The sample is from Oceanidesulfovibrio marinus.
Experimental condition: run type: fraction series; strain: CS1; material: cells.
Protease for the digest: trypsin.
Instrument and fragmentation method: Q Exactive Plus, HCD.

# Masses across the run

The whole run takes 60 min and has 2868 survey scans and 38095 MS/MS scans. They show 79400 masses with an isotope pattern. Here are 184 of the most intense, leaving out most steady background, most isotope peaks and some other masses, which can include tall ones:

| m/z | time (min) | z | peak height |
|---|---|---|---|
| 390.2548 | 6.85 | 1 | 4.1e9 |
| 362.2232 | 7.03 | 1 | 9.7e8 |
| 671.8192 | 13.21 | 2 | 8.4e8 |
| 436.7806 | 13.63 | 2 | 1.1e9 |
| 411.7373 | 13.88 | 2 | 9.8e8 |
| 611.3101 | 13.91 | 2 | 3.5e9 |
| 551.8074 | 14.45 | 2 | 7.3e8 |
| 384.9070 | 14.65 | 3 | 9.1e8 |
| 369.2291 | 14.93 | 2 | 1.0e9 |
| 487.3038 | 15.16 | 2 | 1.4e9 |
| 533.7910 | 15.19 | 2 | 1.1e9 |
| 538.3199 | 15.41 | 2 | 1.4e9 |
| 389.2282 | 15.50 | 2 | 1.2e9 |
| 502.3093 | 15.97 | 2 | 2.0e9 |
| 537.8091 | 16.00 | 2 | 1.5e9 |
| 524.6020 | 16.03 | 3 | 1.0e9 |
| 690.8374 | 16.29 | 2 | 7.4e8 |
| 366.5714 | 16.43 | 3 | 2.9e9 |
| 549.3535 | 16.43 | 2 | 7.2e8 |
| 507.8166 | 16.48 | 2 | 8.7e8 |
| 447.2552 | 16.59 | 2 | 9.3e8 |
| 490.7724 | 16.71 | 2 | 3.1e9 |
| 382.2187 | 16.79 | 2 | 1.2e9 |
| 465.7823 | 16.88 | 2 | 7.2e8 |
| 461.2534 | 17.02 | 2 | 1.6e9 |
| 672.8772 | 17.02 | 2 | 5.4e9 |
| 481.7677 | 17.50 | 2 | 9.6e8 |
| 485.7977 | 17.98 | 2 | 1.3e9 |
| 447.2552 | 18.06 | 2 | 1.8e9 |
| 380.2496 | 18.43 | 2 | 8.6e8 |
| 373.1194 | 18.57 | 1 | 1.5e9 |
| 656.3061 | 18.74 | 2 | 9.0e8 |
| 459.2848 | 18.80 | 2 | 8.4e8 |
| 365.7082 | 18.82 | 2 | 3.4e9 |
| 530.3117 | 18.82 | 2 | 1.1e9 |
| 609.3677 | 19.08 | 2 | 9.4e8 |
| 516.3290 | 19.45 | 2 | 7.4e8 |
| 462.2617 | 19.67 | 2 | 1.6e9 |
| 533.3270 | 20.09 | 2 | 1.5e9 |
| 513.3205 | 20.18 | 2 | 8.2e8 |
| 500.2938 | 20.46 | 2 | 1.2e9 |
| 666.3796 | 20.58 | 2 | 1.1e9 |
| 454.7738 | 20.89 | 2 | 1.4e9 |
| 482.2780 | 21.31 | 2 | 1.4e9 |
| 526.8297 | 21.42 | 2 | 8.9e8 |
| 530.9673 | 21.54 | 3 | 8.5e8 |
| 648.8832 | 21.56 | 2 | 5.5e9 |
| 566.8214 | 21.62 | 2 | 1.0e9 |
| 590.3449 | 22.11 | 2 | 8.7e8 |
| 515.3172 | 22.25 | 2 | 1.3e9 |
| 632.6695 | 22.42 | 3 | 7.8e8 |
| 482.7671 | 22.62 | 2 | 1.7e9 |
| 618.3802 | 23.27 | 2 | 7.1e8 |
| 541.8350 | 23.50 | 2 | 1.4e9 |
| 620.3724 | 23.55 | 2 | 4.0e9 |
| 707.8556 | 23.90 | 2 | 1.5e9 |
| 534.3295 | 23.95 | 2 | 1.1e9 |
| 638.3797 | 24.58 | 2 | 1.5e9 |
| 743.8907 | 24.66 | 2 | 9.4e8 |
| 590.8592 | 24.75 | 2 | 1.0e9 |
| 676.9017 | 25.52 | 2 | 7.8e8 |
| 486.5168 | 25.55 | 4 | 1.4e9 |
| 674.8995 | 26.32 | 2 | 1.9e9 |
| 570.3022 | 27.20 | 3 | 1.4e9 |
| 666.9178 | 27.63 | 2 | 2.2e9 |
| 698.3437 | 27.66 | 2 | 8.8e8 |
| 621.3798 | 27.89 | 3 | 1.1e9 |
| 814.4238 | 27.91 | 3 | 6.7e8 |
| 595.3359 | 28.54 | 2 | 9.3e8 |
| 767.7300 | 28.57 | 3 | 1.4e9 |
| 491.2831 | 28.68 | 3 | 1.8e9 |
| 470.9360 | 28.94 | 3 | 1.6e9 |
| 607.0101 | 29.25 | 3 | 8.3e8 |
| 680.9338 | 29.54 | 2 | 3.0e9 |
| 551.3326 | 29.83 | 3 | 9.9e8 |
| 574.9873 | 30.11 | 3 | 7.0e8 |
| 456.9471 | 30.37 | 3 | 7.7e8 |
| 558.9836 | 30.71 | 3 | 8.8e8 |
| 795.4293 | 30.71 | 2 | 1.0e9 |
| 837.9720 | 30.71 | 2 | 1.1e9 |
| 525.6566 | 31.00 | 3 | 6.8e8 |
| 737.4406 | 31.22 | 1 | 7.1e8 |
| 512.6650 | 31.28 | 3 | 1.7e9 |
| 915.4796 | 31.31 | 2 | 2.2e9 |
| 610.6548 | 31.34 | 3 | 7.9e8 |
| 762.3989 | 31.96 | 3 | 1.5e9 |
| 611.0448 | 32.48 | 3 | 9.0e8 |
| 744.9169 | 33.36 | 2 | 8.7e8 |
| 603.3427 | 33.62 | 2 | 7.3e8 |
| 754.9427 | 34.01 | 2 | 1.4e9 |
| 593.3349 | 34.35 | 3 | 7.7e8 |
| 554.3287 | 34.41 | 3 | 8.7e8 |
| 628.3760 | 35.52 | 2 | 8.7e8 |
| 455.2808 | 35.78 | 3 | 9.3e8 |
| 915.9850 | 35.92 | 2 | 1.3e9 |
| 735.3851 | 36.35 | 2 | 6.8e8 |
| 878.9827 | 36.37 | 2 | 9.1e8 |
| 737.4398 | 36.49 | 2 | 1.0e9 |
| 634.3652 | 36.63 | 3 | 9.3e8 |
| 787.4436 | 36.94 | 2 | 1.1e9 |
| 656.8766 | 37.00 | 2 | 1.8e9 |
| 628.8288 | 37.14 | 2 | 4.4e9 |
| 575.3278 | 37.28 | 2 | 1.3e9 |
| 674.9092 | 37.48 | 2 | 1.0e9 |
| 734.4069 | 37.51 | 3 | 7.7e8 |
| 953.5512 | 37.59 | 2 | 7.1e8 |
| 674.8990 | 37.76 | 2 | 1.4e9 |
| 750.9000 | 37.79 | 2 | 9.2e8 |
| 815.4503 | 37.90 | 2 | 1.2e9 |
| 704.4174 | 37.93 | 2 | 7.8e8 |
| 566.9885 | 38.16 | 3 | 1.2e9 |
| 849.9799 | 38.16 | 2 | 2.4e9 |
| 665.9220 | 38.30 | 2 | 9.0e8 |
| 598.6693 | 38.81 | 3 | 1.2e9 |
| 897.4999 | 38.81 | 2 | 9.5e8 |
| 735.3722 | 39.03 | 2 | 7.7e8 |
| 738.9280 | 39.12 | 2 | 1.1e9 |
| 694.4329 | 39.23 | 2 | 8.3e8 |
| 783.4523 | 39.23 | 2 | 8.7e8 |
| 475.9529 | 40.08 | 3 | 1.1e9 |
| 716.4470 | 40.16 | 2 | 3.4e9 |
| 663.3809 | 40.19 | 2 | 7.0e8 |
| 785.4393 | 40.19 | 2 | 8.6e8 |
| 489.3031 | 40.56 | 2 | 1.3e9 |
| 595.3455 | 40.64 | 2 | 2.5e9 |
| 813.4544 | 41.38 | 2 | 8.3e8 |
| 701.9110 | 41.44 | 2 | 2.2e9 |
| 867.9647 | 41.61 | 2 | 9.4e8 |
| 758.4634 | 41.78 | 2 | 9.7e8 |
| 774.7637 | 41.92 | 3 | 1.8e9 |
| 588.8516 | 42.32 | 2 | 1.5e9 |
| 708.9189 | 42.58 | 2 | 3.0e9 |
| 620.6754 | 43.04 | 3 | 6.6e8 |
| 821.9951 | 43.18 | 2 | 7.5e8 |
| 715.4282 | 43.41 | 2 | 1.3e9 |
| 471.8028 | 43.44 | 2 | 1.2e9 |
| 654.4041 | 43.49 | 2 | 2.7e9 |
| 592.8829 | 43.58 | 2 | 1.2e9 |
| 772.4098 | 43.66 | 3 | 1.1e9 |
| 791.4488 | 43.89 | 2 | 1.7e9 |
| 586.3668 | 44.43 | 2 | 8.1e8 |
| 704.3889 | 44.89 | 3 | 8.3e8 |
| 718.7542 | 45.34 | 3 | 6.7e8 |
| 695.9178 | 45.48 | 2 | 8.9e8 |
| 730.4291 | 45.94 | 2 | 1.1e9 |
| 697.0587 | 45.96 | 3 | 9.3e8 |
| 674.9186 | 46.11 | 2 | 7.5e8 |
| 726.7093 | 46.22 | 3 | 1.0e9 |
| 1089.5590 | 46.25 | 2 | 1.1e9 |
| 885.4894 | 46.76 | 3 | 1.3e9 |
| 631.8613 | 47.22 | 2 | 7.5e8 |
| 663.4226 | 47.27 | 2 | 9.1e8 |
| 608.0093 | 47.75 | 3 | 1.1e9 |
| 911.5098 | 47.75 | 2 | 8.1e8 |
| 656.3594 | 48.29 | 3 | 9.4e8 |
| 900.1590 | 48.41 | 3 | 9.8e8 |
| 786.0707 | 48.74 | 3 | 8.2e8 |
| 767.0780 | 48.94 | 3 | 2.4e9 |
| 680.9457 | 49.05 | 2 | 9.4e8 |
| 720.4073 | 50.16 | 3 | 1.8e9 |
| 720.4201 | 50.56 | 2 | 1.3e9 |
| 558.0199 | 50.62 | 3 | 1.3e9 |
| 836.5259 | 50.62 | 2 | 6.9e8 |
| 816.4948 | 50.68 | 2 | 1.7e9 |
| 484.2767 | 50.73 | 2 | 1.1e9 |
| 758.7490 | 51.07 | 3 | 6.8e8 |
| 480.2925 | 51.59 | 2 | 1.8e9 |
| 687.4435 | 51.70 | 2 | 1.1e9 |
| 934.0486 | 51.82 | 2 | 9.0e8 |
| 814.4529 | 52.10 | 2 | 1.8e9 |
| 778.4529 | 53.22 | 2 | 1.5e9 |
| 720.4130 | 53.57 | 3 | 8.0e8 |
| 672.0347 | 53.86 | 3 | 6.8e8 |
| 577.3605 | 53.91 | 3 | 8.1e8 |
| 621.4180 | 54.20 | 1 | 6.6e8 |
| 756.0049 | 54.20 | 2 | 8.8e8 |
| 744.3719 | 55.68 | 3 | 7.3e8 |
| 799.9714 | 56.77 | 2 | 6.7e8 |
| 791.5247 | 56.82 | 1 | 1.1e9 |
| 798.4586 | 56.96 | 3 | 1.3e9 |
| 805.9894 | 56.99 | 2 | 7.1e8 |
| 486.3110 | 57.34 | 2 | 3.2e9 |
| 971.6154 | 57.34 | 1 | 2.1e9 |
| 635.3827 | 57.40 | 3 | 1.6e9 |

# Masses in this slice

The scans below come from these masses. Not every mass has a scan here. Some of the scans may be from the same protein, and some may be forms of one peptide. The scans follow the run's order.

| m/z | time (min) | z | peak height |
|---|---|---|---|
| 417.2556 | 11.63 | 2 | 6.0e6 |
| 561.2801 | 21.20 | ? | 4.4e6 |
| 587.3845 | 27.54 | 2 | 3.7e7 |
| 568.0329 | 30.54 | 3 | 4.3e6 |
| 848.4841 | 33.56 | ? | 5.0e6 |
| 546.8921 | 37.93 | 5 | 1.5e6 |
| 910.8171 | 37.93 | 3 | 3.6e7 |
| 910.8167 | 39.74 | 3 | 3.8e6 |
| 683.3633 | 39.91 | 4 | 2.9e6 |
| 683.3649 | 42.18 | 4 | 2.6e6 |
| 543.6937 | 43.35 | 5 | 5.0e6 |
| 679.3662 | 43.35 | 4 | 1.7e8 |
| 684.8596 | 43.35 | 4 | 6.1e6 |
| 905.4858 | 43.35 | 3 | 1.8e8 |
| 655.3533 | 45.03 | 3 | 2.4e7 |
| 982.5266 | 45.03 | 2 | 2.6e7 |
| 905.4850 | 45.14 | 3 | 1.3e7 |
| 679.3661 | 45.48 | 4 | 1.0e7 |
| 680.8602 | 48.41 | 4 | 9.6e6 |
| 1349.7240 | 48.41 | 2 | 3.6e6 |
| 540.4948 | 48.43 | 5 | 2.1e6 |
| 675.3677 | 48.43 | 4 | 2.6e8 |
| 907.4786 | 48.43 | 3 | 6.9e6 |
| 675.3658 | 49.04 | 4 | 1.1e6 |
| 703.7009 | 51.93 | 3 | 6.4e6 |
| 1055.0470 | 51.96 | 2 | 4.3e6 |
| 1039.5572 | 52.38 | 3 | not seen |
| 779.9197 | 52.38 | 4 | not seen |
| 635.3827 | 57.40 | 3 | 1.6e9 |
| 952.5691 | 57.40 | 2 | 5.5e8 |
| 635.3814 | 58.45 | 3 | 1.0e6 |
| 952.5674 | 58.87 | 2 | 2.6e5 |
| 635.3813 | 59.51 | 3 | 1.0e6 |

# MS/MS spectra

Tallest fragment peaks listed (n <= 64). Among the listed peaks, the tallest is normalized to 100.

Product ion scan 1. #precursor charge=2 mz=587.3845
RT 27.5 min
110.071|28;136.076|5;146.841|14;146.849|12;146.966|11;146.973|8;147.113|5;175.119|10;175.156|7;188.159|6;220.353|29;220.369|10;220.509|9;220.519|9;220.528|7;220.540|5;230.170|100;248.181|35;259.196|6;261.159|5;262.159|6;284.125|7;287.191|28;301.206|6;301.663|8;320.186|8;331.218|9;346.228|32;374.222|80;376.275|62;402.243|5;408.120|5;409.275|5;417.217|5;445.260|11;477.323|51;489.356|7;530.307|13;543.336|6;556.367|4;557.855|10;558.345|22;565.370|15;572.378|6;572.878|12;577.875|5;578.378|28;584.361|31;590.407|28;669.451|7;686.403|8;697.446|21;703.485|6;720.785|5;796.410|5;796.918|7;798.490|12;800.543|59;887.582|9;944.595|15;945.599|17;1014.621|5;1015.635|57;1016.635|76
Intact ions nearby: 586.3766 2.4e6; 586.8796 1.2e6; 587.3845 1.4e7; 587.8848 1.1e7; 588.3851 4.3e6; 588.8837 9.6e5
Peptide call: [+229.1629]-GSPIITK[+229.1629]
Probability: 99%
Protein: Chaperonin GroEL (groL, A0A6P1ZMB9)
Annotation: {"tag ion": 230.170, "b2+": 374.222, "y1+": 376.275, "y5+": 800.543, "y2+": 477.323, "a2+": 346.228, "b4+": 584.361, "y3+": 590.407, "prec-H2O++": 578.378, "b1+": 287.191, "b5+": 697.446, "b6+": 798.490, "y6+": 887.582, "a5+": 669.451, "y4+": 703.485, "a1+": 259.196, "a4+": 556.367}

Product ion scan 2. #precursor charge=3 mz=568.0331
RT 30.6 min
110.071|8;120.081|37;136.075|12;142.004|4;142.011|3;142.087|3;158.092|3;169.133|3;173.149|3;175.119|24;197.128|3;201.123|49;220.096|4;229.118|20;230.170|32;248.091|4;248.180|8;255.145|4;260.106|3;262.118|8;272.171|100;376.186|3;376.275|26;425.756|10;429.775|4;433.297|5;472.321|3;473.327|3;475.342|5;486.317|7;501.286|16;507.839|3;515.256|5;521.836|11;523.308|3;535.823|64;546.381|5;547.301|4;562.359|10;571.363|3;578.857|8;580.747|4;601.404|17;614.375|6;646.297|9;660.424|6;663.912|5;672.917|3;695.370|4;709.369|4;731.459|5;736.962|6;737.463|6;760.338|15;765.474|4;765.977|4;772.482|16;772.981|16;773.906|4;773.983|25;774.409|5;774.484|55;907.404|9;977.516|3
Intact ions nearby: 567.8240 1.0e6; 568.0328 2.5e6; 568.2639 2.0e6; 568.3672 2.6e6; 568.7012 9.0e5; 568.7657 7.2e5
Peptide call: [+229.1629]-GVDK[+229.1629]LANAVK[+229.1629]
Probability: 99%
Protein: Chaperonin GroEL (groL, A0A6P1ZMB9)
Annotation: {"tag ion": 230.170, "y1+": 376.275, "y7++": 601.404, "b3+": 501.286, "b6++": 521.836, "prec-NH3+++": 562.359, "b7++": 578.857, "b5++": 486.317, "b8++": 614.375, "y4+": 660.424, "y3+": 546.381, "b9++": 663.912, "y5+": 731.459, "y2+": 475.342, "b4++": 429.775}

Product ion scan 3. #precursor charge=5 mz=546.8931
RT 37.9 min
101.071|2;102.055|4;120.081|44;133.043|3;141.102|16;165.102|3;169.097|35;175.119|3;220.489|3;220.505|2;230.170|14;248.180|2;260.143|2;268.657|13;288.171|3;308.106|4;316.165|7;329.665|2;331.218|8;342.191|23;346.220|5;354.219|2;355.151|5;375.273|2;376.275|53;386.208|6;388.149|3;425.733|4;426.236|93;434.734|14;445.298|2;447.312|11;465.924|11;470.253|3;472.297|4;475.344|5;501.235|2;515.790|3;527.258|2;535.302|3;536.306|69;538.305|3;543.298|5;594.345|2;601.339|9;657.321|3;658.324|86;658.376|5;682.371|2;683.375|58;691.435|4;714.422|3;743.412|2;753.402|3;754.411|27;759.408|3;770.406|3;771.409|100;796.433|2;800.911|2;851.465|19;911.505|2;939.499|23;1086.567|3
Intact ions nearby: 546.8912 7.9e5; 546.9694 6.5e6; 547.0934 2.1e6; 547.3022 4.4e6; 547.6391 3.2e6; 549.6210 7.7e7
Peptide call: [+229.1629]-EIELEDK[+229.1629]FENM[+15.9949]GAQM[+15.9949]VK[+229.1629]
Probability: 90%
Protein: Chaperonin GroEL (groL, A0A6P1ZMB9)
Annotation: {"y1+": 376.275, "immonium F": 120.081, "tag ion": 230.170, "b3+": 601.339, "a1+": 331.218, "y2+": 475.344, "b7++": 658.376, "immonium E": 102.055, "b2+": 472.297, "b4+": 714.422, "immonium Q": 101.071, "b9++": 796.433}

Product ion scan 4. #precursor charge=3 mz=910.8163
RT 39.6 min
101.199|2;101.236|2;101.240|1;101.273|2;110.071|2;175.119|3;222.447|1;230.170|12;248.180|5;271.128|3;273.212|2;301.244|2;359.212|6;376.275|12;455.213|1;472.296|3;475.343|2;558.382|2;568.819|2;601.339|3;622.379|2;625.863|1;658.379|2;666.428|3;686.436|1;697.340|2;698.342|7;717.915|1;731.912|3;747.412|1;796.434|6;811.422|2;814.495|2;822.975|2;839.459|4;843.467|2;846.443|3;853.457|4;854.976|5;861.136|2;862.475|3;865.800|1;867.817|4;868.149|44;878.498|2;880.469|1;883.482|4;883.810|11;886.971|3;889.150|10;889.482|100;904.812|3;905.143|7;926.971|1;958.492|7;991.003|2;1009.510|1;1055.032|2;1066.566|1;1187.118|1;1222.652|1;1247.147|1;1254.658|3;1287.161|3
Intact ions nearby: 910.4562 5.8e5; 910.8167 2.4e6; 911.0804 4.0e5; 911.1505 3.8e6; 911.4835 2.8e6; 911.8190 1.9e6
Same neutral mass as scan 3, in a different charge state, but 2 min later. Recurring here: that scan's b2+, b3+, b7++, b9++, y1+ and y2+.
Peptide call: [+229.1629]-EIELEDK[+229.1629]FENM[+15.9949]GAQM[+15.9949]VK[+229.1629]
Probability: 99%
Protein: Chaperonin GroEL (groL, A0A6P1ZMB9)
Annotation: {"prec-CH4SO+++": 889.482, "tag ion": 230.170, "y1+": 376.275, "prec-NH3+++": 905.143, "b6+": 958.492, "b1+": 359.212, "b9++": 796.434, "y11-CH4SO++": 854.976, "b10++": 853.457, "b3+": 601.339, "y11++": 886.971, "b8++": 731.912, "prec-H2O+++": 904.812, "b2+": 472.296, "y2+": 475.343, "b7++": 658.379, "y6+": 878.498, "y3-CH4SO+": 558.382, "y3+": 622.379, "b13++": 991.003, "b5+": 843.467, "b14++": 1055.032, "y6-CH4SO+": 814.495, "b11++": 926.971, "y4-CH4SO+": 686.436}

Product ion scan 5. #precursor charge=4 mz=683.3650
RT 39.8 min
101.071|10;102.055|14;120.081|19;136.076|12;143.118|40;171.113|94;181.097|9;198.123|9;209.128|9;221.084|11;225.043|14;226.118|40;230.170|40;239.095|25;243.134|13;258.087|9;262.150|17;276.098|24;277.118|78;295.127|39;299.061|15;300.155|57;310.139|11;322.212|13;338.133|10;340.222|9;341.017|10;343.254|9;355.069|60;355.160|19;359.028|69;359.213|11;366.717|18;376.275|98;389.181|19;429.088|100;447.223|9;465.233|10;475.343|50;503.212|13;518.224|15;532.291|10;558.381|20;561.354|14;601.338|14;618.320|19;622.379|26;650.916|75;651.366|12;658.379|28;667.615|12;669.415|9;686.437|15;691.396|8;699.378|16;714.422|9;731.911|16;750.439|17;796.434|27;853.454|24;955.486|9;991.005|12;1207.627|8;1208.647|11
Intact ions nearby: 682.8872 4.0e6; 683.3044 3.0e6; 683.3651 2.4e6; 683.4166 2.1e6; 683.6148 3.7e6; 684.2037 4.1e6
The same neutral mass as scan 3, at another charge, but 2 min later. The peaks in common include that scan's b3+, b4+, b7++, b9++, y1+ and y2+.
Peptide call: [+229.1629]-EIELEDK[+229.1629]FENM[+15.9949]GAQM[+15.9949]VK[+229.1629]
Probability: 99%
Protein: Chaperonin GroEL (groL, A0A6P1ZMB9)
Annotation: {"y1+": 376.275, "y2+": 475.343, "tag ion": 230.170, "b7++": 658.379, "b9++": 796.434, "y3+": 622.379, "b10++": 853.454, "y3-CH4SO+": 558.381, "immonium F": 120.081, "y4+": 750.439, "b8++": 731.911, "y4-CH4SO+": 686.437, "immonium E": 102.055, "b3+": 601.338, "b13++": 991.005, "b1+": 359.213, "immonium Q": 101.071, "b12++": 955.486, "b4+": 714.422}

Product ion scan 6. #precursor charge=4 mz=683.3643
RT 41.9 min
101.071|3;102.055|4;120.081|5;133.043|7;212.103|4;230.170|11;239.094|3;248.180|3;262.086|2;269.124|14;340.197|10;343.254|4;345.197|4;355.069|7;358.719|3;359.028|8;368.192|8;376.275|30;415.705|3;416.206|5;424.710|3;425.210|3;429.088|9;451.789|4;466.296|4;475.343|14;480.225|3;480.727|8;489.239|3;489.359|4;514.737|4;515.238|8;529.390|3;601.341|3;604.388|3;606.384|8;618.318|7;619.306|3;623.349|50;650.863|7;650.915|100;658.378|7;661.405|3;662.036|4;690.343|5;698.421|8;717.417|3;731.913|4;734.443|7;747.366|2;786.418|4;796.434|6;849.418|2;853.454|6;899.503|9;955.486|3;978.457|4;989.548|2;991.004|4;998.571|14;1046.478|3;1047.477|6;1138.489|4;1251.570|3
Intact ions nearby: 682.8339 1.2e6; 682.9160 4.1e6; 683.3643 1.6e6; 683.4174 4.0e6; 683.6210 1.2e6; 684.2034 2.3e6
The same neutral mass as scan 3, at another charge, but 4 min later. Recurring here: scan 3's b3+, b7++, b9++, y1+ and y2+.
Peptide call: [+229.1629]-EIELEDK[+229.1629]FENM[+15.9949]GAQM[+15.9949]VK[+229.1629]
Probability: 98%
Protein: Chaperonin GroEL (groL, A0A6P1ZMB9)
Annotation: {"y1+": 376.275, "y2+": 475.343, "tag ion": 230.170, "b7++": 658.378, "b9++": 796.434, "b10++": 853.454, "immonium F": 120.081, "b8++": 731.913, "immonium E": 102.055, "b13++": 991.004, "b12++": 955.486, "immonium Q": 101.071, "b3+": 601.341}

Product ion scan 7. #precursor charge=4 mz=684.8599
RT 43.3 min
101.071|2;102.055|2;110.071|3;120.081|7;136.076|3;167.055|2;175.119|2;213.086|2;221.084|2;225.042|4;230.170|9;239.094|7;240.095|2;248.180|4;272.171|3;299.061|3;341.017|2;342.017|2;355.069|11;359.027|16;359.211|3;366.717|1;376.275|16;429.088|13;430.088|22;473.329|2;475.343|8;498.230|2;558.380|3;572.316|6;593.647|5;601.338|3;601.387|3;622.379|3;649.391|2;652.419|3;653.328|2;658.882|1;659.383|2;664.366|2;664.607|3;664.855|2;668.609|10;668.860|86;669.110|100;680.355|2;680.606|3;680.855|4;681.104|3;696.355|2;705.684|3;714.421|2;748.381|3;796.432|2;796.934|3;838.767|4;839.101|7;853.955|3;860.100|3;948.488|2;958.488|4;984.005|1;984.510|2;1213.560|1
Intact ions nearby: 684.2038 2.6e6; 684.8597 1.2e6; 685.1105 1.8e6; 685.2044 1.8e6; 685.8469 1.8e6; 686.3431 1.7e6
Peptide call: [+229.1629]-EIELEDK[+229.1629]FENMGAQM[+15.9949]VK[+229.1629] with a sodium ion in place of a proton (+21.982 Da) (unlocalised)
Probability: 40%
Protein: Chaperonin GroEL (groL, A0A6P1ZMB9), if the peptide is right
Annotation: {"prec-CH4SO++++ iso1": 669.110, "prec-CH4SO++++": 668.860, "y1+": 376.275, "tag ion": 230.170, "y2+": 475.343, "immonium F": 120.081, "y11+++": 593.647, "b6+": 958.488, "prec-NH3++++ iso1": 680.855, "y3+": 622.379, "b3+": 601.338, "y3-CH4SO+": 558.380, "b1+": 359.211, "prec-NH3++++ iso2": 681.104, "prec-NH3++++": 680.606, "immonium Q": 101.071, "prec-H2O++++": 680.355, "immonium E": 102.055, "b4+": 714.421}

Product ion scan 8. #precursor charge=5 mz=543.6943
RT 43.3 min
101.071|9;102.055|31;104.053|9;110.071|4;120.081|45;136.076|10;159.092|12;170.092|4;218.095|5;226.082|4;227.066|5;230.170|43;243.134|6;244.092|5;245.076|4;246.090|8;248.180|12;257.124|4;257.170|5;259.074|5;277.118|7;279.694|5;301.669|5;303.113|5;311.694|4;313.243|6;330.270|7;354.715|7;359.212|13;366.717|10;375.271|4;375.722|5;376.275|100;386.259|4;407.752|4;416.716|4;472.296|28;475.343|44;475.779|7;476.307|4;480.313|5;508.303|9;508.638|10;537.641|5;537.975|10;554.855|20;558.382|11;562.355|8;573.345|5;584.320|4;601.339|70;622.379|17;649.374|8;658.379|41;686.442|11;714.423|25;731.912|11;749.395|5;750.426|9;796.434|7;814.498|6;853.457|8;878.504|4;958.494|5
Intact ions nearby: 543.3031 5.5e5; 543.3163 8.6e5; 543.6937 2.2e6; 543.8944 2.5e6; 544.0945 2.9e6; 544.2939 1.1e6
Relative to scan 4, the neutral mass is about 15.99 Da lighter. Shared peaks include scan 4's b7++, b8++, b9++, b10++, y1+, y2+, y3+ and y6+.
Peptide call: [+229.1629]-EIELEDK[+229.1629]FENMGAQM[+15.9949]VK[+229.1629]
Probability: 99%
Protein: Chaperonin GroEL (groL, A0A6P1ZMB9)
Annotation: {"y1+": 376.275, "b3+": 601.339, "immonium F": 120.081, "y2+": 475.343, "tag ion": 230.170, "b7++": 658.379, "immonium E": 102.055, "b2+": 472.296, "b4+": 714.423, "y3+": 622.379, "b1+": 359.212, "b8++": 731.912, "y4-CH4SO+": 686.442, "y3-CH4SO+": 558.382, "immonium Q": 101.071, "immonium M": 104.053, "b10++": 853.457, "b7-H2O++": 649.374, "internal NM": 246.090, "internal FE": 277.118, "b9++": 796.434, "internal IE": 243.134, "y6-CH4SO+": 814.498, "y3-CH4SO++": 279.694, "internal EN": 244.092, "internal ED-H2O": 227.066, "a3+": 573.345, "internal NM-CO": 218.095, "internal NMG": 303.113, "b6+": 958.494, "y4++": 375.722, "y6+": 878.504, "internal GAQ": 257.124, "internal ED": 245.076, "internal EN-H2O": 226.082, "y3++": 311.694}

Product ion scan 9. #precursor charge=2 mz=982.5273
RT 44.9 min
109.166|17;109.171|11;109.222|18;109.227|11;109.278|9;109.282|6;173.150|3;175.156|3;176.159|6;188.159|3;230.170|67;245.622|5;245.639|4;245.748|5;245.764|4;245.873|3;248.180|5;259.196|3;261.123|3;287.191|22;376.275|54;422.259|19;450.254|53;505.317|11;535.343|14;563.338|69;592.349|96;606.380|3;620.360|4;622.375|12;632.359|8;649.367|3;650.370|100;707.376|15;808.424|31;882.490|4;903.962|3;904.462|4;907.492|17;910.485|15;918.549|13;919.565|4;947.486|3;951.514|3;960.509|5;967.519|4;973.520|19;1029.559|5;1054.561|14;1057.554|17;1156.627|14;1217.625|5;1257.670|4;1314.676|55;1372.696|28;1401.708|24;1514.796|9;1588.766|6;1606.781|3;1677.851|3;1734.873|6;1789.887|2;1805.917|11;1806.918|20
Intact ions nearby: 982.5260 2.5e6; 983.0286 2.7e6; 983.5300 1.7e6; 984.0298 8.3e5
Peptide call: [+229.1629]-GYLSPYFVTDSEK[+229.1629]
Probability: 99%
Protein: Chaperonin GroEL (groL, A0A6P1ZMB9)
Annotation: {"b4+": 650.370, "y3+": 592.349, "b3+": 563.338, "tag ion": 230.170, "y9+": 1314.676, "y1+": 376.275, "b2+": 450.254, "y5+": 808.424, "b10+": 1372.696, "y10+": 1401.708, "b1+": 287.191, "a2+": 422.259, "prec-H2O++": 973.520, "y6+": 907.492, "b7+": 1057.554, "b6+": 910.485, "y4+": 707.376, "a3+": 535.343, "b8+": 1156.627, "y7+": 1054.561, "a4+": 622.375, "y2+": 505.317, "y11+": 1514.796, "b4-H2O+": 632.359, "b12+": 1588.766, "y8+": 1217.625, "a7+": 1029.559, "a6+": 882.490, "b9+": 1257.670, "a1+": 259.196, "internal PY": 261.123, "y12+": 1677.851}

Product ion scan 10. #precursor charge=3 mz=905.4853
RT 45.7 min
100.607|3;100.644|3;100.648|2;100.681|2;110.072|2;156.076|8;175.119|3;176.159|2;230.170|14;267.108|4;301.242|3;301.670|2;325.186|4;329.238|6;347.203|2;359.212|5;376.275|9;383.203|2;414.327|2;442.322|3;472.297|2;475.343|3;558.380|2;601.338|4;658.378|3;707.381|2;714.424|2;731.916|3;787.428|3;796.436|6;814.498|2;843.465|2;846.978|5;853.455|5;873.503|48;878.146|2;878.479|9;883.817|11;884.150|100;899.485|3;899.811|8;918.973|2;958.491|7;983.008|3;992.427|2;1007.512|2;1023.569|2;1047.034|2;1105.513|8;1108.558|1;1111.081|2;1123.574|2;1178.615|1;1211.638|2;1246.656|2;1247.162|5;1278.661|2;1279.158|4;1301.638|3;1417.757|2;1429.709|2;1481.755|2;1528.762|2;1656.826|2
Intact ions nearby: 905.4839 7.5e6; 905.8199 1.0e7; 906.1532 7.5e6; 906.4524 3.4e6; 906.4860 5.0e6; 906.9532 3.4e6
Same neutral mass as scan 8, at another charge, but 2 min later. The peaks in common include scan 8's b4+, b6+, b7++, b8++, b9++, b10++, y1+ and y2+.
Peptide call: [+229.1629]-EIELEDK[+229.1629]FENMGAQM[+15.9949]VK[+229.1629]
Probability: 99%
Protein: Chaperonin GroEL (groL, A0A6P1ZMB9)
Annotation: {"prec-CH4SO+++": 884.150, "tag ion": 230.170, "y1+": 376.275, "prec-NH3+++": 899.811, "b6+": 958.491, "b9++": 796.436, "b1+": 359.212, "b10++": 853.455, "b3+": 601.338, "b13++": 983.008, "y2+": 475.343, "b7++": 658.378, "prec-H2O+++": 899.485, "b8++": 731.916, "b9-H2O++": 787.428, "b11++": 918.973, "b2+": 472.297, "y3-CH4SO+": 558.380, "b14++": 1047.034, "b5+": 843.465, "b4+": 714.424, "y8+": 1123.574, "y6-CH4SO+": 814.498, "y16++": 1178.615}

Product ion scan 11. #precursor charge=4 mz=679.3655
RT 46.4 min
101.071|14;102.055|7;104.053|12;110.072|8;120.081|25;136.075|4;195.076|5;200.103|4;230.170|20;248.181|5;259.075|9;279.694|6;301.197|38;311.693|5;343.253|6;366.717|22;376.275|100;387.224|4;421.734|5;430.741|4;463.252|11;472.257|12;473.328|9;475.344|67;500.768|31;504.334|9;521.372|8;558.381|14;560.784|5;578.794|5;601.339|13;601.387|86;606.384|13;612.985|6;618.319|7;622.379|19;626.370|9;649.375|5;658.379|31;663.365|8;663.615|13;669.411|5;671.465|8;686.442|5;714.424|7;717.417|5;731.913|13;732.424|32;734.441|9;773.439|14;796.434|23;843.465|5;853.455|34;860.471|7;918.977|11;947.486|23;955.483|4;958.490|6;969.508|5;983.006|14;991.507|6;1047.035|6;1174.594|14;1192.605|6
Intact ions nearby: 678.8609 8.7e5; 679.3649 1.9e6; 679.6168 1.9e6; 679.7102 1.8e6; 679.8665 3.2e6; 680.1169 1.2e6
The same neutral mass as scan 10, at another charge. Recurring here: scan 10's b8++, b9++, b10++, b11++, b13++, b14++, y1+ and y2+.
Peptide call: [+229.1629]-EIELEDK[+229.1629]FENMGAQM[+15.9949]VK[+229.1629]
Probability: 75%
Runners-up: [+229.1629]-EIELEDK[+229.1629]FENM[+15.9949]GAQMVK[+229.1629] (25%)
Protein: Chaperonin GroEL (groL, A0A6P1ZMB9)
Annotation (first sequence): {"y1+": 376.275, "y2+": 475.344, "b10++": 853.455, "b7++": 658.379, "immonium F": 120.081, "b9++": 796.434, "b12++": 947.486, "tag ion": 230.170, "y3+": 622.379, "immonium Q": 101.071, "y3-CH4SO+": 558.381, "b13++": 983.006, "prec-CH4SO++++ iso1": 663.615, "b3+": 601.339, "b8++": 731.913, "immonium M": 104.053, "b11++": 918.977, "prec-CH4SO++++": 663.365, "b4+": 714.424, "immonium E": 102.055, "b14++": 1047.035, "y3-CH4SO++": 279.694, "b6+": 958.490, "b7-H2O++": 649.375, "y3++": 311.693, "b5+": 843.465, "y4-CH4SO+": 686.442, "internal AQ": 200.103}
Likely co-fragmented peptide: [+229.1629]-LPDAFSTGSSIMPQK[+229.1629] (3+, m/z 679.71): y2+ 504.334, y3+ 601.387, b4+ 626.370, y4+ 732.424, b5+ 773.439, b6+ 860.471, b10+ 1192.605

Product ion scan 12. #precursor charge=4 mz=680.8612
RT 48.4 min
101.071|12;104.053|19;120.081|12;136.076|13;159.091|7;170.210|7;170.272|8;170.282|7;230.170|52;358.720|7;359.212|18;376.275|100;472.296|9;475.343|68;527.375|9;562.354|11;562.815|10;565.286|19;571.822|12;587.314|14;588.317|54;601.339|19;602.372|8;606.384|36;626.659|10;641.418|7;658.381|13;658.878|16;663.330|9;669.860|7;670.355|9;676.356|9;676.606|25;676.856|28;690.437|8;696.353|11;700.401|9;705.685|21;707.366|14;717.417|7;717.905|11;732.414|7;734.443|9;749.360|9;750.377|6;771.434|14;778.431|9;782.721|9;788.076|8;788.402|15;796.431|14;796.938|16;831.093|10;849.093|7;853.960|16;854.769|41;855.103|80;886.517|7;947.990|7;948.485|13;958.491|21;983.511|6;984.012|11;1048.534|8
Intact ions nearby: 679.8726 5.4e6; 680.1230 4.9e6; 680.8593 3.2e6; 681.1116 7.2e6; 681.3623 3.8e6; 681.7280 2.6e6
Peptide call: no peptide assigned

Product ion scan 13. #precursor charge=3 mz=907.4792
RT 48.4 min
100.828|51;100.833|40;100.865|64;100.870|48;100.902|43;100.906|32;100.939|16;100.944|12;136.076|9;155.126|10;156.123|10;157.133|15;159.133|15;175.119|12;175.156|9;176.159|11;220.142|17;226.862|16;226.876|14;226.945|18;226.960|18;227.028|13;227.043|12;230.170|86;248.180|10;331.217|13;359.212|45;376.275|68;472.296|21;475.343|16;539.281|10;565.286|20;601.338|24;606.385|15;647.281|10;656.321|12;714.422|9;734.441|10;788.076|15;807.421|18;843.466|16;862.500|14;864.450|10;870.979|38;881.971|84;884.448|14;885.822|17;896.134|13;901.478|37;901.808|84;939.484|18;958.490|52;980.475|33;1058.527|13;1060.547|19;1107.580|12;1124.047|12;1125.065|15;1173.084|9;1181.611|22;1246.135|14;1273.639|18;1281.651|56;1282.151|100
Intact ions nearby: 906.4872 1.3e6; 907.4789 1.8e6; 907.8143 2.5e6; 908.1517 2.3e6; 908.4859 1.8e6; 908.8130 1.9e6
Compared with scan 8, the neutral mass is about 5.98 Da heavier. Recurring here: that scan's b1+, b2+, b3+, b4+, y1+ and y2+.
Peptide call: [+229.1629]-EIELEDK[+229.1629]FENMGAQMVK[+229.1629] and a sodium ion in place of a proton (+21.982 Da), position not fixed by the fragments
Probability: 90%
Protein: Chaperonin GroEL (groL, A0A6P1ZMB9)
Annotation: {"tag ion": 230.170, "prec-NH3+++": 901.808, "y1+": 376.275, "b1+": 359.212, "y11++": 870.979, "prec-H2O+++": 901.478, "b6+": 980.475, "b3+": 601.338, "y16++": 1181.611, "b2+": 472.296, "y14++": 1060.547, "y12++": 939.484, "b9++": 807.421, "y2+": 475.343, "b5+": 843.466, "y15++": 1125.065, "y3+": 606.385, "y16+++": 788.076, "y6+": 862.500, "a1+": 331.217, "y8+": 1107.580, "y4+": 734.441, "b10++": 864.450, "b4+": 714.422, "b16++": 1173.084}

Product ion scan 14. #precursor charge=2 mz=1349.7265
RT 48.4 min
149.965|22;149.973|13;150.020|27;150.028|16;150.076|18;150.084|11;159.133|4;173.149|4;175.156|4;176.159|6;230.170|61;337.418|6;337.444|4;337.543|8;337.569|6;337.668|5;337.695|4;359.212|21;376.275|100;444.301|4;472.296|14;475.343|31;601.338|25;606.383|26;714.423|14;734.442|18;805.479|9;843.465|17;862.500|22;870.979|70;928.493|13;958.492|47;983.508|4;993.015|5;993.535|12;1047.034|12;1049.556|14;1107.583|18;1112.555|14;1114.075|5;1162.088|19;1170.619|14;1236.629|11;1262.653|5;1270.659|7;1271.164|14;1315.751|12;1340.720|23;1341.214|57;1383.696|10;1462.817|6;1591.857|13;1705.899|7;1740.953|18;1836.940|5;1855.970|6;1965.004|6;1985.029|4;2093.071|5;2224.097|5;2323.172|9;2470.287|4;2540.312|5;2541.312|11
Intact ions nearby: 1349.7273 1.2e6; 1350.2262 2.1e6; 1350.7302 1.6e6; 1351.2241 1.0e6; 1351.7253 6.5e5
Compared with scan 10, this peptide measures about 16.00 Da lighter. Recurring here: that scan's b2+, b3+, b4+, b5+, b6+, b14++, y1+ and y2+. Shifted by that mass, divided by the ion's charge: that scan's y8+ to 1107.583, y16++ to 1170.619.
Peptide call: [+229.1629]-EIELEDK[+229.1629]FENMGAQMVK[+229.1629]
Probability: 99%
Protein: Chaperonin GroEL (groL, A0A6P1ZMB9)
Annotation: {"y1+": 376.275, "y11++": 870.979, "tag ion": 230.170, "prec-NH3++": 1341.214, "b6+": 958.492, "y2+": 475.343, "y3+": 606.383, "b3+": 601.338, "prec-H2O++": 1340.720, "y6+": 862.500, "b1+": 359.212, "b16++": 1162.088, "y11+": 1740.953, "y8+": 1107.583, "y4+": 734.442, "b5+": 843.465, "b4+": 714.423, "y16++": 1170.619, "y14++": 1049.556, "b15++": 1112.555, "b2+": 472.296, "b9+": 1591.857, "y12++": 928.493, "b7+": 1315.751, "y7+": 993.535, "b14++": 1047.034, "y9+": 1236.629, "y10+": 1383.696, "b16+": 2323.172, "y5+": 805.479, "b10+": 1705.899, "b8+": 1462.817, "y12+": 1855.970, "b13+": 1965.004, "y13++": 993.015, "y15++": 1114.075, "b14+": 2093.071, "b11+": 1836.940, "b15+": 2224.097, "a2+": 444.301, "y13+": 1985.029}

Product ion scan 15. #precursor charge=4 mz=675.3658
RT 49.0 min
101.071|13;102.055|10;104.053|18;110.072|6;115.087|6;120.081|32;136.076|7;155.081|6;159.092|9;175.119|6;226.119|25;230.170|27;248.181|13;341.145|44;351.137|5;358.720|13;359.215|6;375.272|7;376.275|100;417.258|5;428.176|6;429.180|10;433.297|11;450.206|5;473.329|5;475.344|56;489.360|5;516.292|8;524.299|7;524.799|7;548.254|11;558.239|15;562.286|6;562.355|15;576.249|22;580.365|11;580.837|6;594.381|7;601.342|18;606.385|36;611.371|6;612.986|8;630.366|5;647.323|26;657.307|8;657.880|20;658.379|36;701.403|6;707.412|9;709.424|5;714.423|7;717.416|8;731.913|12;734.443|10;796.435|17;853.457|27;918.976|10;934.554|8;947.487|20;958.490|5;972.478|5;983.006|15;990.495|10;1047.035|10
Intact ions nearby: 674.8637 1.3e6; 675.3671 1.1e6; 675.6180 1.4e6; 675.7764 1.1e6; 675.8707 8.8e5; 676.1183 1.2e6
Same neutral mass as scan 14, at another charge. Recurring here: scan 14's b3+, b4+, b6+, b14++, y1+, y2+, y3+ and y4+.
Peptide call: [+229.1629]-EIELEDK[+229.1629]FENMGAQMVK[+229.1629]
Probability: 99%
Protein: Chaperonin GroEL (groL, A0A6P1ZMB9)
Annotation: {"y1+": 376.275, "y2+": 475.344, "y3+": 606.385, "b7++": 658.379, "immonium F": 120.081, "tag ion": 230.170, "b10++": 853.457, "b12++": 947.487, "immonium M": 104.053, "b3+": 601.342, "b9++": 796.435, "b13++": 983.006, "immonium Q": 101.071, "b8++": 731.913, "b14++": 1047.035, "immonium E": 102.055, "b11++": 918.976, "y4+": 734.443, "y4-NH3+": 717.416, "b4+": 714.423, "b1+": 359.215, "b6+": 958.490}

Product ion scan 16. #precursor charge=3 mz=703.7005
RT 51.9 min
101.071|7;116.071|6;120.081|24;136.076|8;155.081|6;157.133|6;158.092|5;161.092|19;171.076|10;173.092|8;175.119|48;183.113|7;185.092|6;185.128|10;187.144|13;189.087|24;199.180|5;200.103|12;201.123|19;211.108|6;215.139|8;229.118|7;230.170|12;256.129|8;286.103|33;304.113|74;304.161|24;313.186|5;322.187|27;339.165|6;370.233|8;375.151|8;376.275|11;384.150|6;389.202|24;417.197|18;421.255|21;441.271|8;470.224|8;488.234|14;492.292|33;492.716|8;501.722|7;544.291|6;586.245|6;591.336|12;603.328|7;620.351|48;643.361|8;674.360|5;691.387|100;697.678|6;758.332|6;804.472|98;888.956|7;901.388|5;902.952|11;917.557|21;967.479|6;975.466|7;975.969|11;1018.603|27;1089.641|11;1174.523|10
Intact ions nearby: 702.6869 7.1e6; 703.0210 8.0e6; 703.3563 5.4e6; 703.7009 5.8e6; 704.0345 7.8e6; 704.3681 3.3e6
Peptide call: TSDIAGDGTTTATILAQAVFR
Probability: 99%
Protein: Chaperonin GroEL (groL, A0A6P1ZMB9)
Annotation: {"y6+": 691.387, "y7+": 804.472, "b3+": 304.113, "y1+": 175.119, "y5+": 620.351, "y4+": 492.292, "b3-H2O+": 286.103, "y2+": 322.187, "y9+": 1018.603, "a4+": 389.202, "immonium F": 120.081, "b2+": 189.087, "y8+": 917.557, "y3+": 421.255, "internal DI-CO": 201.123, "a2+": 161.092, "b4+": 417.197, "b5+": 488.234, "internal TI-CO": 187.144, "internal AQ": 200.103, "y10+": 1089.641, "b2-H2O+": 171.076, "internal IA": 185.128, "b13-H2O+": 1174.523, "b5-H2O+": 470.224, "internal DGTT": 375.151, "internal TI": 215.139, "internal TA": 173.092, "immonium Q": 101.071, "internal DI": 229.118, "y5-NH3+": 603.328, "internal IA-CO": 157.133, "internal TA-H2O": 155.081, "y6-NH3+": 674.360, "y1-NH3+": 158.092, "internal LAQ": 313.186, "b10-H2O+": 901.388}

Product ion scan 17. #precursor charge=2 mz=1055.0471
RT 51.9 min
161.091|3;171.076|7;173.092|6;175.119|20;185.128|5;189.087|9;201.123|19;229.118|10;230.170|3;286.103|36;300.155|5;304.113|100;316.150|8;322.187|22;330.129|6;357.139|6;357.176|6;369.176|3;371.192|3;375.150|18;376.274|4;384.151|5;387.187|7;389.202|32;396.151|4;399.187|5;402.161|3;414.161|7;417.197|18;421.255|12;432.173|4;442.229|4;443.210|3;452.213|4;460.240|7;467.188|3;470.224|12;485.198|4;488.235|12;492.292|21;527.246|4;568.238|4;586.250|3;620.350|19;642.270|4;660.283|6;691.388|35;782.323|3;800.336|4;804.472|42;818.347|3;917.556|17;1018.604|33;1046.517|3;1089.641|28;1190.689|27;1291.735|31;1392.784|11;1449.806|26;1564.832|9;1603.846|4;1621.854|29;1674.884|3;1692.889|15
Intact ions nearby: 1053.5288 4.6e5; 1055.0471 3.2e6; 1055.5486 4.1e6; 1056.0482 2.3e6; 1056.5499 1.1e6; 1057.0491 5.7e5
The same neutral mass as scan 16, at another charge and at about the same time. Recurring here: scan 16's y3+, y4+, y5+, y6+, y7+, y8+, y9+ and y10+.
Peptide call: TSDIAGDGTTTATILAQAVFR
Probability: 99%
Protein: Chaperonin GroEL (groL, A0A6P1ZMB9)
Annotation: {"b3+": 304.113, "y7+": 804.472, "b3-H2O+": 286.103, "y6+": 691.388, "y9+": 1018.604, "a4+": 389.202, "y12+": 1291.735, "y16+": 1621.854, "y10+": 1089.641, "y11+": 1190.689, "y14+": 1449.806, "y2+": 322.187, "y4+": 492.292, "y1+": 175.119, "y5+": 620.350, "internal DI-CO": 201.123, "internal DGTT": 375.150, "b4+": 417.197, "y8+": 917.556, "y17+": 1692.889, "y3+": 421.255, "b5-H2O+": 470.224, "b5+": 488.235, "y13+": 1392.784, "internal DI": 229.118, "y15+": 1564.832, "b2+": 189.087, "internal SDI": 316.150, "b2-H2O+": 171.076, "a5+": 460.240, "internal SDIA": 387.187, "internal TA": 173.092, "b7+": 660.283, "internal DIAG": 357.176, "internal IA": 185.128, "internal DIA": 300.155, "b4-H2O+": 399.187, "b7-H2O+": 642.270, "b9-H2O+": 800.336, "b6-H2O+": 527.246, "y16-H2O+": 1603.846, "b9+": 818.347, "y17-H2O+": 1674.884, "a2+": 161.091}

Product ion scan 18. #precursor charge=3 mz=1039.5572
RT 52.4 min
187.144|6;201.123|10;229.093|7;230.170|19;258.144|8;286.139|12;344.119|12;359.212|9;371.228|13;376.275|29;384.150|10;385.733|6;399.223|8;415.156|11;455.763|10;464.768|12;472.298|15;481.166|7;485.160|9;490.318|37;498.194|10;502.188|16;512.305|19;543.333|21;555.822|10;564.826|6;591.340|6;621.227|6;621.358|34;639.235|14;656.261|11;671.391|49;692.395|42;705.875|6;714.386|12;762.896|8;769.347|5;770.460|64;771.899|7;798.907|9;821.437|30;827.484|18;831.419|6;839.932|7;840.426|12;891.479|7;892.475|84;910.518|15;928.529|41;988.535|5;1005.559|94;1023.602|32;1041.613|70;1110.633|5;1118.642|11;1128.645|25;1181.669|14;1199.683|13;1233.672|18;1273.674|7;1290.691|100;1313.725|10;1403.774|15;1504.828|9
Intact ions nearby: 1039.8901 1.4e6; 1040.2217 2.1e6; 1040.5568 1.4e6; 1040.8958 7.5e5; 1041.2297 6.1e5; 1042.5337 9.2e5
Peptide call: [+229.1629]-EIAQVGTISANNDATIGNIIAEAMNK[+229.1629]
Probability: 99%
Protein: Chaperonin GroEL (groL, A0A6P1ZMB9)
Annotation: {"y7+": 1005.559, "y6+": 892.475, "b8+": 1041.613, "b5+": 770.460, "b4+": 671.391, "y4+": 692.395, "b7+": 928.529, "y2+": 490.318, "y3+": 621.358, "b8-H2O+": 1023.602, "y5+": 821.437, "y1+": 376.275, "b9+": 1128.645, "b3+": 543.333, "tag ion": 230.170, "b6+": 827.484, "b7-H2O+": 910.518, "b2+": 472.298, "b10-H2O+": 1181.669, "b10+": 1199.683, "internal VGTI": 371.228, "internal NND": 344.119, "internal ANND": 415.156, "y8+": 1118.642, "internal IS": 201.123, "b11+": 1313.725, "b1+": 359.212, "internal VGT": 258.144, "internal NN": 229.093, "b9-H2O+": 1110.633, "y7-NH3+": 988.535}

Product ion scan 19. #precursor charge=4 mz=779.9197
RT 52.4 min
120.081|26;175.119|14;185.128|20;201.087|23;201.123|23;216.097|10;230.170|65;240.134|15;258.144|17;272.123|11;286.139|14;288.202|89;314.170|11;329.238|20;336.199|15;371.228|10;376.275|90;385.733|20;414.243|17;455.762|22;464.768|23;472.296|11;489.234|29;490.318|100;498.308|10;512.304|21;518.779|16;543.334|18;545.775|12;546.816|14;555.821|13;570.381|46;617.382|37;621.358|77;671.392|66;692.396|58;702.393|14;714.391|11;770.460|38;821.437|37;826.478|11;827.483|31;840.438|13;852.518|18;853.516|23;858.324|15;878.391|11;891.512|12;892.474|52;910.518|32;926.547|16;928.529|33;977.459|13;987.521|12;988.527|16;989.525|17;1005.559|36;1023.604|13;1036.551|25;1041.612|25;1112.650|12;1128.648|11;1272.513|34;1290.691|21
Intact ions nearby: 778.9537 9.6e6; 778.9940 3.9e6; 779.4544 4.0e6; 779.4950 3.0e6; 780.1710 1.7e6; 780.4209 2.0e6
The same neutral mass as scan 18, in a different charge state and at about the same time. The peaks in common include scan 18's b9+, y1+, y2+, y3+, y4+, y5+, y6+ and y7+.
Peptide call: [+229.1629]-EIAQVGTISANNDATIGNIIAEAMNK[+229.1629]
Probability: 99%
Protein: Chaperonin GroEL (groL, A0A6P1ZMB9)
Annotation: {"y2+": 490.318, "y1+": 376.275, "y3+": 621.358, "b4+": 671.392, "tag ion": 230.170, "y4+": 692.396, "y6+": 892.474, "b5+": 770.460, "y5+": 821.437, "y7+": 1005.559, "b7+": 928.529, "b7-H2O+": 910.518, "b6+": 827.483, "b8+": 1041.612, "internal AE": 201.087, "internal IS": 201.123, "internal IA": 185.128, "b3+": 543.334, "y7-NH3+ iso1": 989.525, "internal VGT": 258.144, "y7-NH3+": 988.527, "internal VGT-H2O": 240.134, "b8-H2O+": 1023.604, "b9+": 1128.648, "internal AEA": 272.123, "internal IAE": 314.170, "b2+": 472.296, "internal VGTI": 371.228}

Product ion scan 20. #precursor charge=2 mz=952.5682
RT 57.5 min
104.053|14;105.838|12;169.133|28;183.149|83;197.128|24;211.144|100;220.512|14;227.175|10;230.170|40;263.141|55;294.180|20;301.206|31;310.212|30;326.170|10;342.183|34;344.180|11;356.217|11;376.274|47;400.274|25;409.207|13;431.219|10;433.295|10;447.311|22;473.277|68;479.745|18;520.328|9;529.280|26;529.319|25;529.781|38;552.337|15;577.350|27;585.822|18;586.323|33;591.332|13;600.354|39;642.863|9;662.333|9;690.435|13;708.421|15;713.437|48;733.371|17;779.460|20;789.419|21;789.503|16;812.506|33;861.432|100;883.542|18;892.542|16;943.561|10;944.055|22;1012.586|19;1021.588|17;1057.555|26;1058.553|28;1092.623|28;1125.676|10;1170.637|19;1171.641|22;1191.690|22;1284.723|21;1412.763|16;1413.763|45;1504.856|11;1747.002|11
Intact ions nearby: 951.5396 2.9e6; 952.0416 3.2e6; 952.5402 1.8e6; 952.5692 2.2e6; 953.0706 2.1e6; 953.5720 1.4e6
Peptide call: [+229.1629]-AVEAIVAELANFAK[+229.1629]
Probability: 99%
Protein: Chaperonin GroEL (groL, A0A6P1ZMB9)
Annotation: {"b5+": 713.437, "y1+": 376.274, "tag ion": 230.170, "b4+": 600.354, "b6+": 812.506, "b1+": 301.206, "y8+": 1092.623, "y3-NH3+": 577.350, "b2+": 400.274, "b3+": 529.319, "y9+": 1191.690, "y2+": 447.311, "prec-NH3++": 944.055, "y5+": 779.460, "b8+": 1012.586, "b7+": 883.542, "y7+": 1021.588, "y6+": 892.542, "y4+": 708.421, "y12+": 1504.856, "prec-H2O++": 943.561, "b9+": 1125.676}

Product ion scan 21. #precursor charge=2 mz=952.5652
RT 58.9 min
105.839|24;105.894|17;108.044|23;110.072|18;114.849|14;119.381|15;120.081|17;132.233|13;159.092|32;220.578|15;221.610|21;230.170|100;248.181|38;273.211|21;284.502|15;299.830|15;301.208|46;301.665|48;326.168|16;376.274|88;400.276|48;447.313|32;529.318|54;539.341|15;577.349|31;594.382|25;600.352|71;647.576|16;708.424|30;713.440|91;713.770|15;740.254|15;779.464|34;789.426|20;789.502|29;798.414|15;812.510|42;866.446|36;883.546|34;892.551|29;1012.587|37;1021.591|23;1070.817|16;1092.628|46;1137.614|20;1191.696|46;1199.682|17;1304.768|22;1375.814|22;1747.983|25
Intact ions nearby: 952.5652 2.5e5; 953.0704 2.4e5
Same precursor as scan 20. The peaks in common include that scan's y1+, y2+, y4+, y5+, y6+, y7+, y8+ and y9+.
Peptide call: [+229.1629]-AVEAIVAELANFAK[+229.1629]
Probability: 99%
Protein: Chaperonin GroEL (groL, A0A6P1ZMB9)
Annotation: {"tag ion": 230.170, "b5+": 713.440, "y1+": 376.274, "b4+": 600.352, "b3+": 529.318, "b2+": 400.276, "y8+": 1092.628, "y9+": 1191.696, "b1+": 301.208, "b6+": 812.510, "b8+": 1012.587, "y5+": 779.464, "b7+": 883.546, "y2+": 447.313, "y4+": 708.424, "y6+": 892.551, "y3+": 594.382, "y7+": 1021.591, "y10+": 1304.768, "y11+": 1375.814, "a1+": 273.211, "immonium F": 120.081}

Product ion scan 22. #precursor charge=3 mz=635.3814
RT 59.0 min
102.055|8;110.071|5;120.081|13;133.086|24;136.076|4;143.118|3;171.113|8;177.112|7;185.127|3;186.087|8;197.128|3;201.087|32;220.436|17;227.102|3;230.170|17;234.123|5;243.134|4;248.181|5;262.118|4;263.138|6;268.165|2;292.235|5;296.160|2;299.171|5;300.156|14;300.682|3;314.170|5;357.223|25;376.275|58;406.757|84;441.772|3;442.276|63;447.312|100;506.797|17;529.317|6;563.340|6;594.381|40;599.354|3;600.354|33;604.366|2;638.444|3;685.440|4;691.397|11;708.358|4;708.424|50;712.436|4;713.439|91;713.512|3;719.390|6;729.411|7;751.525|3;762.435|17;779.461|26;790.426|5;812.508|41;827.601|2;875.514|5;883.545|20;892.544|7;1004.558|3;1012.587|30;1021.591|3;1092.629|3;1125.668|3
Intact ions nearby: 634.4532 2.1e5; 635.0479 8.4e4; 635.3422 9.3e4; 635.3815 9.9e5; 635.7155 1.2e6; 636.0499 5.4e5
The same neutral mass as scan 20, at another charge. Shared peaks include scan 20's b9+, y1+, y2+, y4+, y5+, y6+, y7+ and y8+.
Peptide call: [+229.1629]-AVEAIVAELANFAK[+229.1629]
Probability: 99%
Protein: Chaperonin GroEL (groL, A0A6P1ZMB9)
Annotation: {"y2+": 447.312, "b5+": 713.439, "y1+": 376.275, "y4+": 708.424, "b6+": 812.508, "y3+": 594.381, "b4+": 600.354, "internal EA": 201.087, "b8+": 1012.587, "y5+": 779.461, "b7+": 883.545, "y5-NH3+": 762.435, "tag ion": 230.170, "internal VEA": 300.156, "immonium F": 120.081, "y4-NH3+": 691.397, "internal AN": 186.087, "immonium E": 102.055, "internal VA": 171.113, "y6+": 892.544, "b3+": 529.317, "internal EAI": 314.170, "internal LAN": 299.171, "y6-NH3+": 875.514, "internal NF-CO": 234.123, "internal NF": 262.118, "internal EL": 243.134, "a5+": 685.440, "b9+": 1125.668, "internal AI": 185.127, "y7-NH3+": 1004.558, "y8+": 1092.629, "y7+": 1021.591, "internal VA-CO": 143.118, "internal EAI-H2O": 296.160}

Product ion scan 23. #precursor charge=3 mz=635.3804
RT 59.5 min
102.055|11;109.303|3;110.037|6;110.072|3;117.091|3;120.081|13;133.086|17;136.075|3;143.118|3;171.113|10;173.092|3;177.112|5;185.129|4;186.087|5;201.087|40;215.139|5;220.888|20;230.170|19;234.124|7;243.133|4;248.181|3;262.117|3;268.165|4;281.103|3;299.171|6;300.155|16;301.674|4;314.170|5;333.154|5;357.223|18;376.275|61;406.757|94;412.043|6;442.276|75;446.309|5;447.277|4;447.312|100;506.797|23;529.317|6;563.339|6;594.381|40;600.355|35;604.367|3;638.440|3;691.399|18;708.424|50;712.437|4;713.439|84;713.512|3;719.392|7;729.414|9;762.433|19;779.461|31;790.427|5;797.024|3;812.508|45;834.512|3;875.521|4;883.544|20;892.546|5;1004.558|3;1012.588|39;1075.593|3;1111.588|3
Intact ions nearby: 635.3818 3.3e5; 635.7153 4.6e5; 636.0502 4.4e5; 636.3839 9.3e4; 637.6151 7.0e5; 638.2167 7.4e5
The same neutral mass as scan 20, at another charge, but 2 min later. The peaks in common include scan 20's b6+, b7+, b8+, y1+, y2+, y4+, y5+ and y6+.
Peptide call: [+229.1629]-AVEAIVAELANFAK[+229.1629]
Probability: 99%
Protein: Chaperonin GroEL (groL, A0A6P1ZMB9)
Annotation: {"y2+": 447.312, "b5+": 713.439, "y1+": 376.275, "y4+": 708.424, "b6+": 812.508, "y3+": 594.381, "internal EA": 201.087, "b8+": 1012.588, "b4+": 600.355, "y5+": 779.461, "b7+": 883.544, "tag ion": 230.170, "y5-NH3+": 762.433, "y4-NH3+": 691.399, "internal VEA": 300.155, "immonium F": 120.081, "immonium E": 102.055, "internal VA": 171.113, "internal NF-CO": 234.124, "internal LAN": 299.171, "b3+": 529.317, "internal EAI": 314.170, "internal ANF": 333.154, "y6+": 892.546, "internal AN": 186.087, "internal EL-CO": 215.139, "internal EL": 243.133, "y6-NH3+": 875.521, "internal AI": 185.129, "internal EA-CO": 173.092, "internal VA-CO": 143.118, "internal NF": 262.117, "y7-NH3+": 1004.558, "y8-NH3+": 1075.593}

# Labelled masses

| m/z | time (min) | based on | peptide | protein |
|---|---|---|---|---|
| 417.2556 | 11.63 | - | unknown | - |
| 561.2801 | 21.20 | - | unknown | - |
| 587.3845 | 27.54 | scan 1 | [+229.1629]-GSPIITK[+229.1629] | groL |
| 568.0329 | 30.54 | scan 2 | [+229.1629]-GVDK[+229.1629]LANAVK[+229.1629] | groL |
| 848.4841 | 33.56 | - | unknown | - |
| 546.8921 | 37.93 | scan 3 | [+229.1629]-EIELEDK[+229.1629]FENM[+15.9949]GAQM[+15.9949]VK[+229.1629] | groL |
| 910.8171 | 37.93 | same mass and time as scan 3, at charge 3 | [+229.1629]-EIELEDK[+229.1629]FENM[+15.9949]GAQM[+15.9949]VK[+229.1629] | groL |
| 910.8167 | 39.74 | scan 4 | [+229.1629]-EIELEDK[+229.1629]FENM[+15.9949]GAQM[+15.9949]VK[+229.1629] | groL |
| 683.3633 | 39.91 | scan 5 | [+229.1629]-EIELEDK[+229.1629]FENM[+15.9949]GAQM[+15.9949]VK[+229.1629] | groL |
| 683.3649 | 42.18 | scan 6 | [+229.1629]-EIELEDK[+229.1629]FENM[+15.9949]GAQM[+15.9949]VK[+229.1629] | groL |
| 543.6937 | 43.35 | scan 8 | [+229.1629]-EIELEDK[+229.1629]FENMGAQM[+15.9949]VK[+229.1629] | groL |
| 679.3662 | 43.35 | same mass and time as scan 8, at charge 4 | [+229.1629]-EIELEDK[+229.1629]FENMGAQM[+15.9949]VK[+229.1629] | groL |
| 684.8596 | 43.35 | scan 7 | [+229.1629]-EIELEDK[+229.1629]FENMGAQM[+15.9949]VK[+229.1629] and a sodium ion in place of a proton (+21.982 Da), position not fixed by the fragments (only a guess) | groL, if the peptide is right |
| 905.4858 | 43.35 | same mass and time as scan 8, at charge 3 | [+229.1629]-EIELEDK[+229.1629]FENMGAQM[+15.9949]VK[+229.1629] | groL |
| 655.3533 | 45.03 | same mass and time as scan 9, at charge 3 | [+229.1629]-GYLSPYFVTDSEK[+229.1629] | groL |
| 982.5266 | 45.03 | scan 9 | [+229.1629]-GYLSPYFVTDSEK[+229.1629] | groL |
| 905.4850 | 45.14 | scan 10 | [+229.1629]-EIELEDK[+229.1629]FENMGAQM[+15.9949]VK[+229.1629] | groL |
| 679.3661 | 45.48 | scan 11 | [+229.1629]-EIELEDK[+229.1629]FENMGAQM[+15.9949]VK[+229.1629] (site uncertain) | groL |
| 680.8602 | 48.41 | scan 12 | unknown | - |
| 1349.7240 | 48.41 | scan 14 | [+229.1629]-EIELEDK[+229.1629]FENMGAQMVK[+229.1629] | groL |
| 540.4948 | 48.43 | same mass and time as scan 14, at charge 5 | [+229.1629]-EIELEDK[+229.1629]FENMGAQMVK[+229.1629] | groL |
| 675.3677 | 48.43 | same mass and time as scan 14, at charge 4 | [+229.1629]-EIELEDK[+229.1629]FENMGAQMVK[+229.1629] | groL |
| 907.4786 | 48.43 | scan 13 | [+229.1629]-EIELEDK[+229.1629]FENMGAQMVK[+229.1629] with a sodium ion in place of a proton (+21.982 Da) (unlocalised) | groL |
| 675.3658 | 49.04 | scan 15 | [+229.1629]-EIELEDK[+229.1629]FENMGAQMVK[+229.1629] | groL |
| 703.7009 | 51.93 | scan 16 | TSDIAGDGTTTATILAQAVFR | groL |
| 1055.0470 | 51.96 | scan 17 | TSDIAGDGTTTATILAQAVFR | groL |
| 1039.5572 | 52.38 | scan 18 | [+229.1629]-EIAQVGTISANNDATIGNIIAEAMNK[+229.1629] | groL |
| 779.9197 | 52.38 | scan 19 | [+229.1629]-EIAQVGTISANNDATIGNIIAEAMNK[+229.1629] | groL |
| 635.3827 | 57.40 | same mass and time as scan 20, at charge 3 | [+229.1629]-AVEAIVAELANFAK[+229.1629] | groL |
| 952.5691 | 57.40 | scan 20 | [+229.1629]-AVEAIVAELANFAK[+229.1629] | groL |
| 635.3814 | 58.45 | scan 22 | [+229.1629]-AVEAIVAELANFAK[+229.1629] | groL |
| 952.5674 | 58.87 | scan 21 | [+229.1629]-AVEAIVAELANFAK[+229.1629] | groL |
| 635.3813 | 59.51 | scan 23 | [+229.1629]-AVEAIVAELANFAK[+229.1629] | groL |

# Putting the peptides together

- Scans 1, 2, 3, 4, 5, 6, 8, 9, 10, 11, 13, 14, 15, 16, 17, 18, 19, 20, 21, 22 and 23: 7 peptides of Chaperonin GroEL (groL, A0A6P1ZMB9). These scans cover residues 18-27, 44-50, 58-74, 80-100, 122-135, 142-167 and 197-209 of its 548 residues. Scan 7 may belong here too.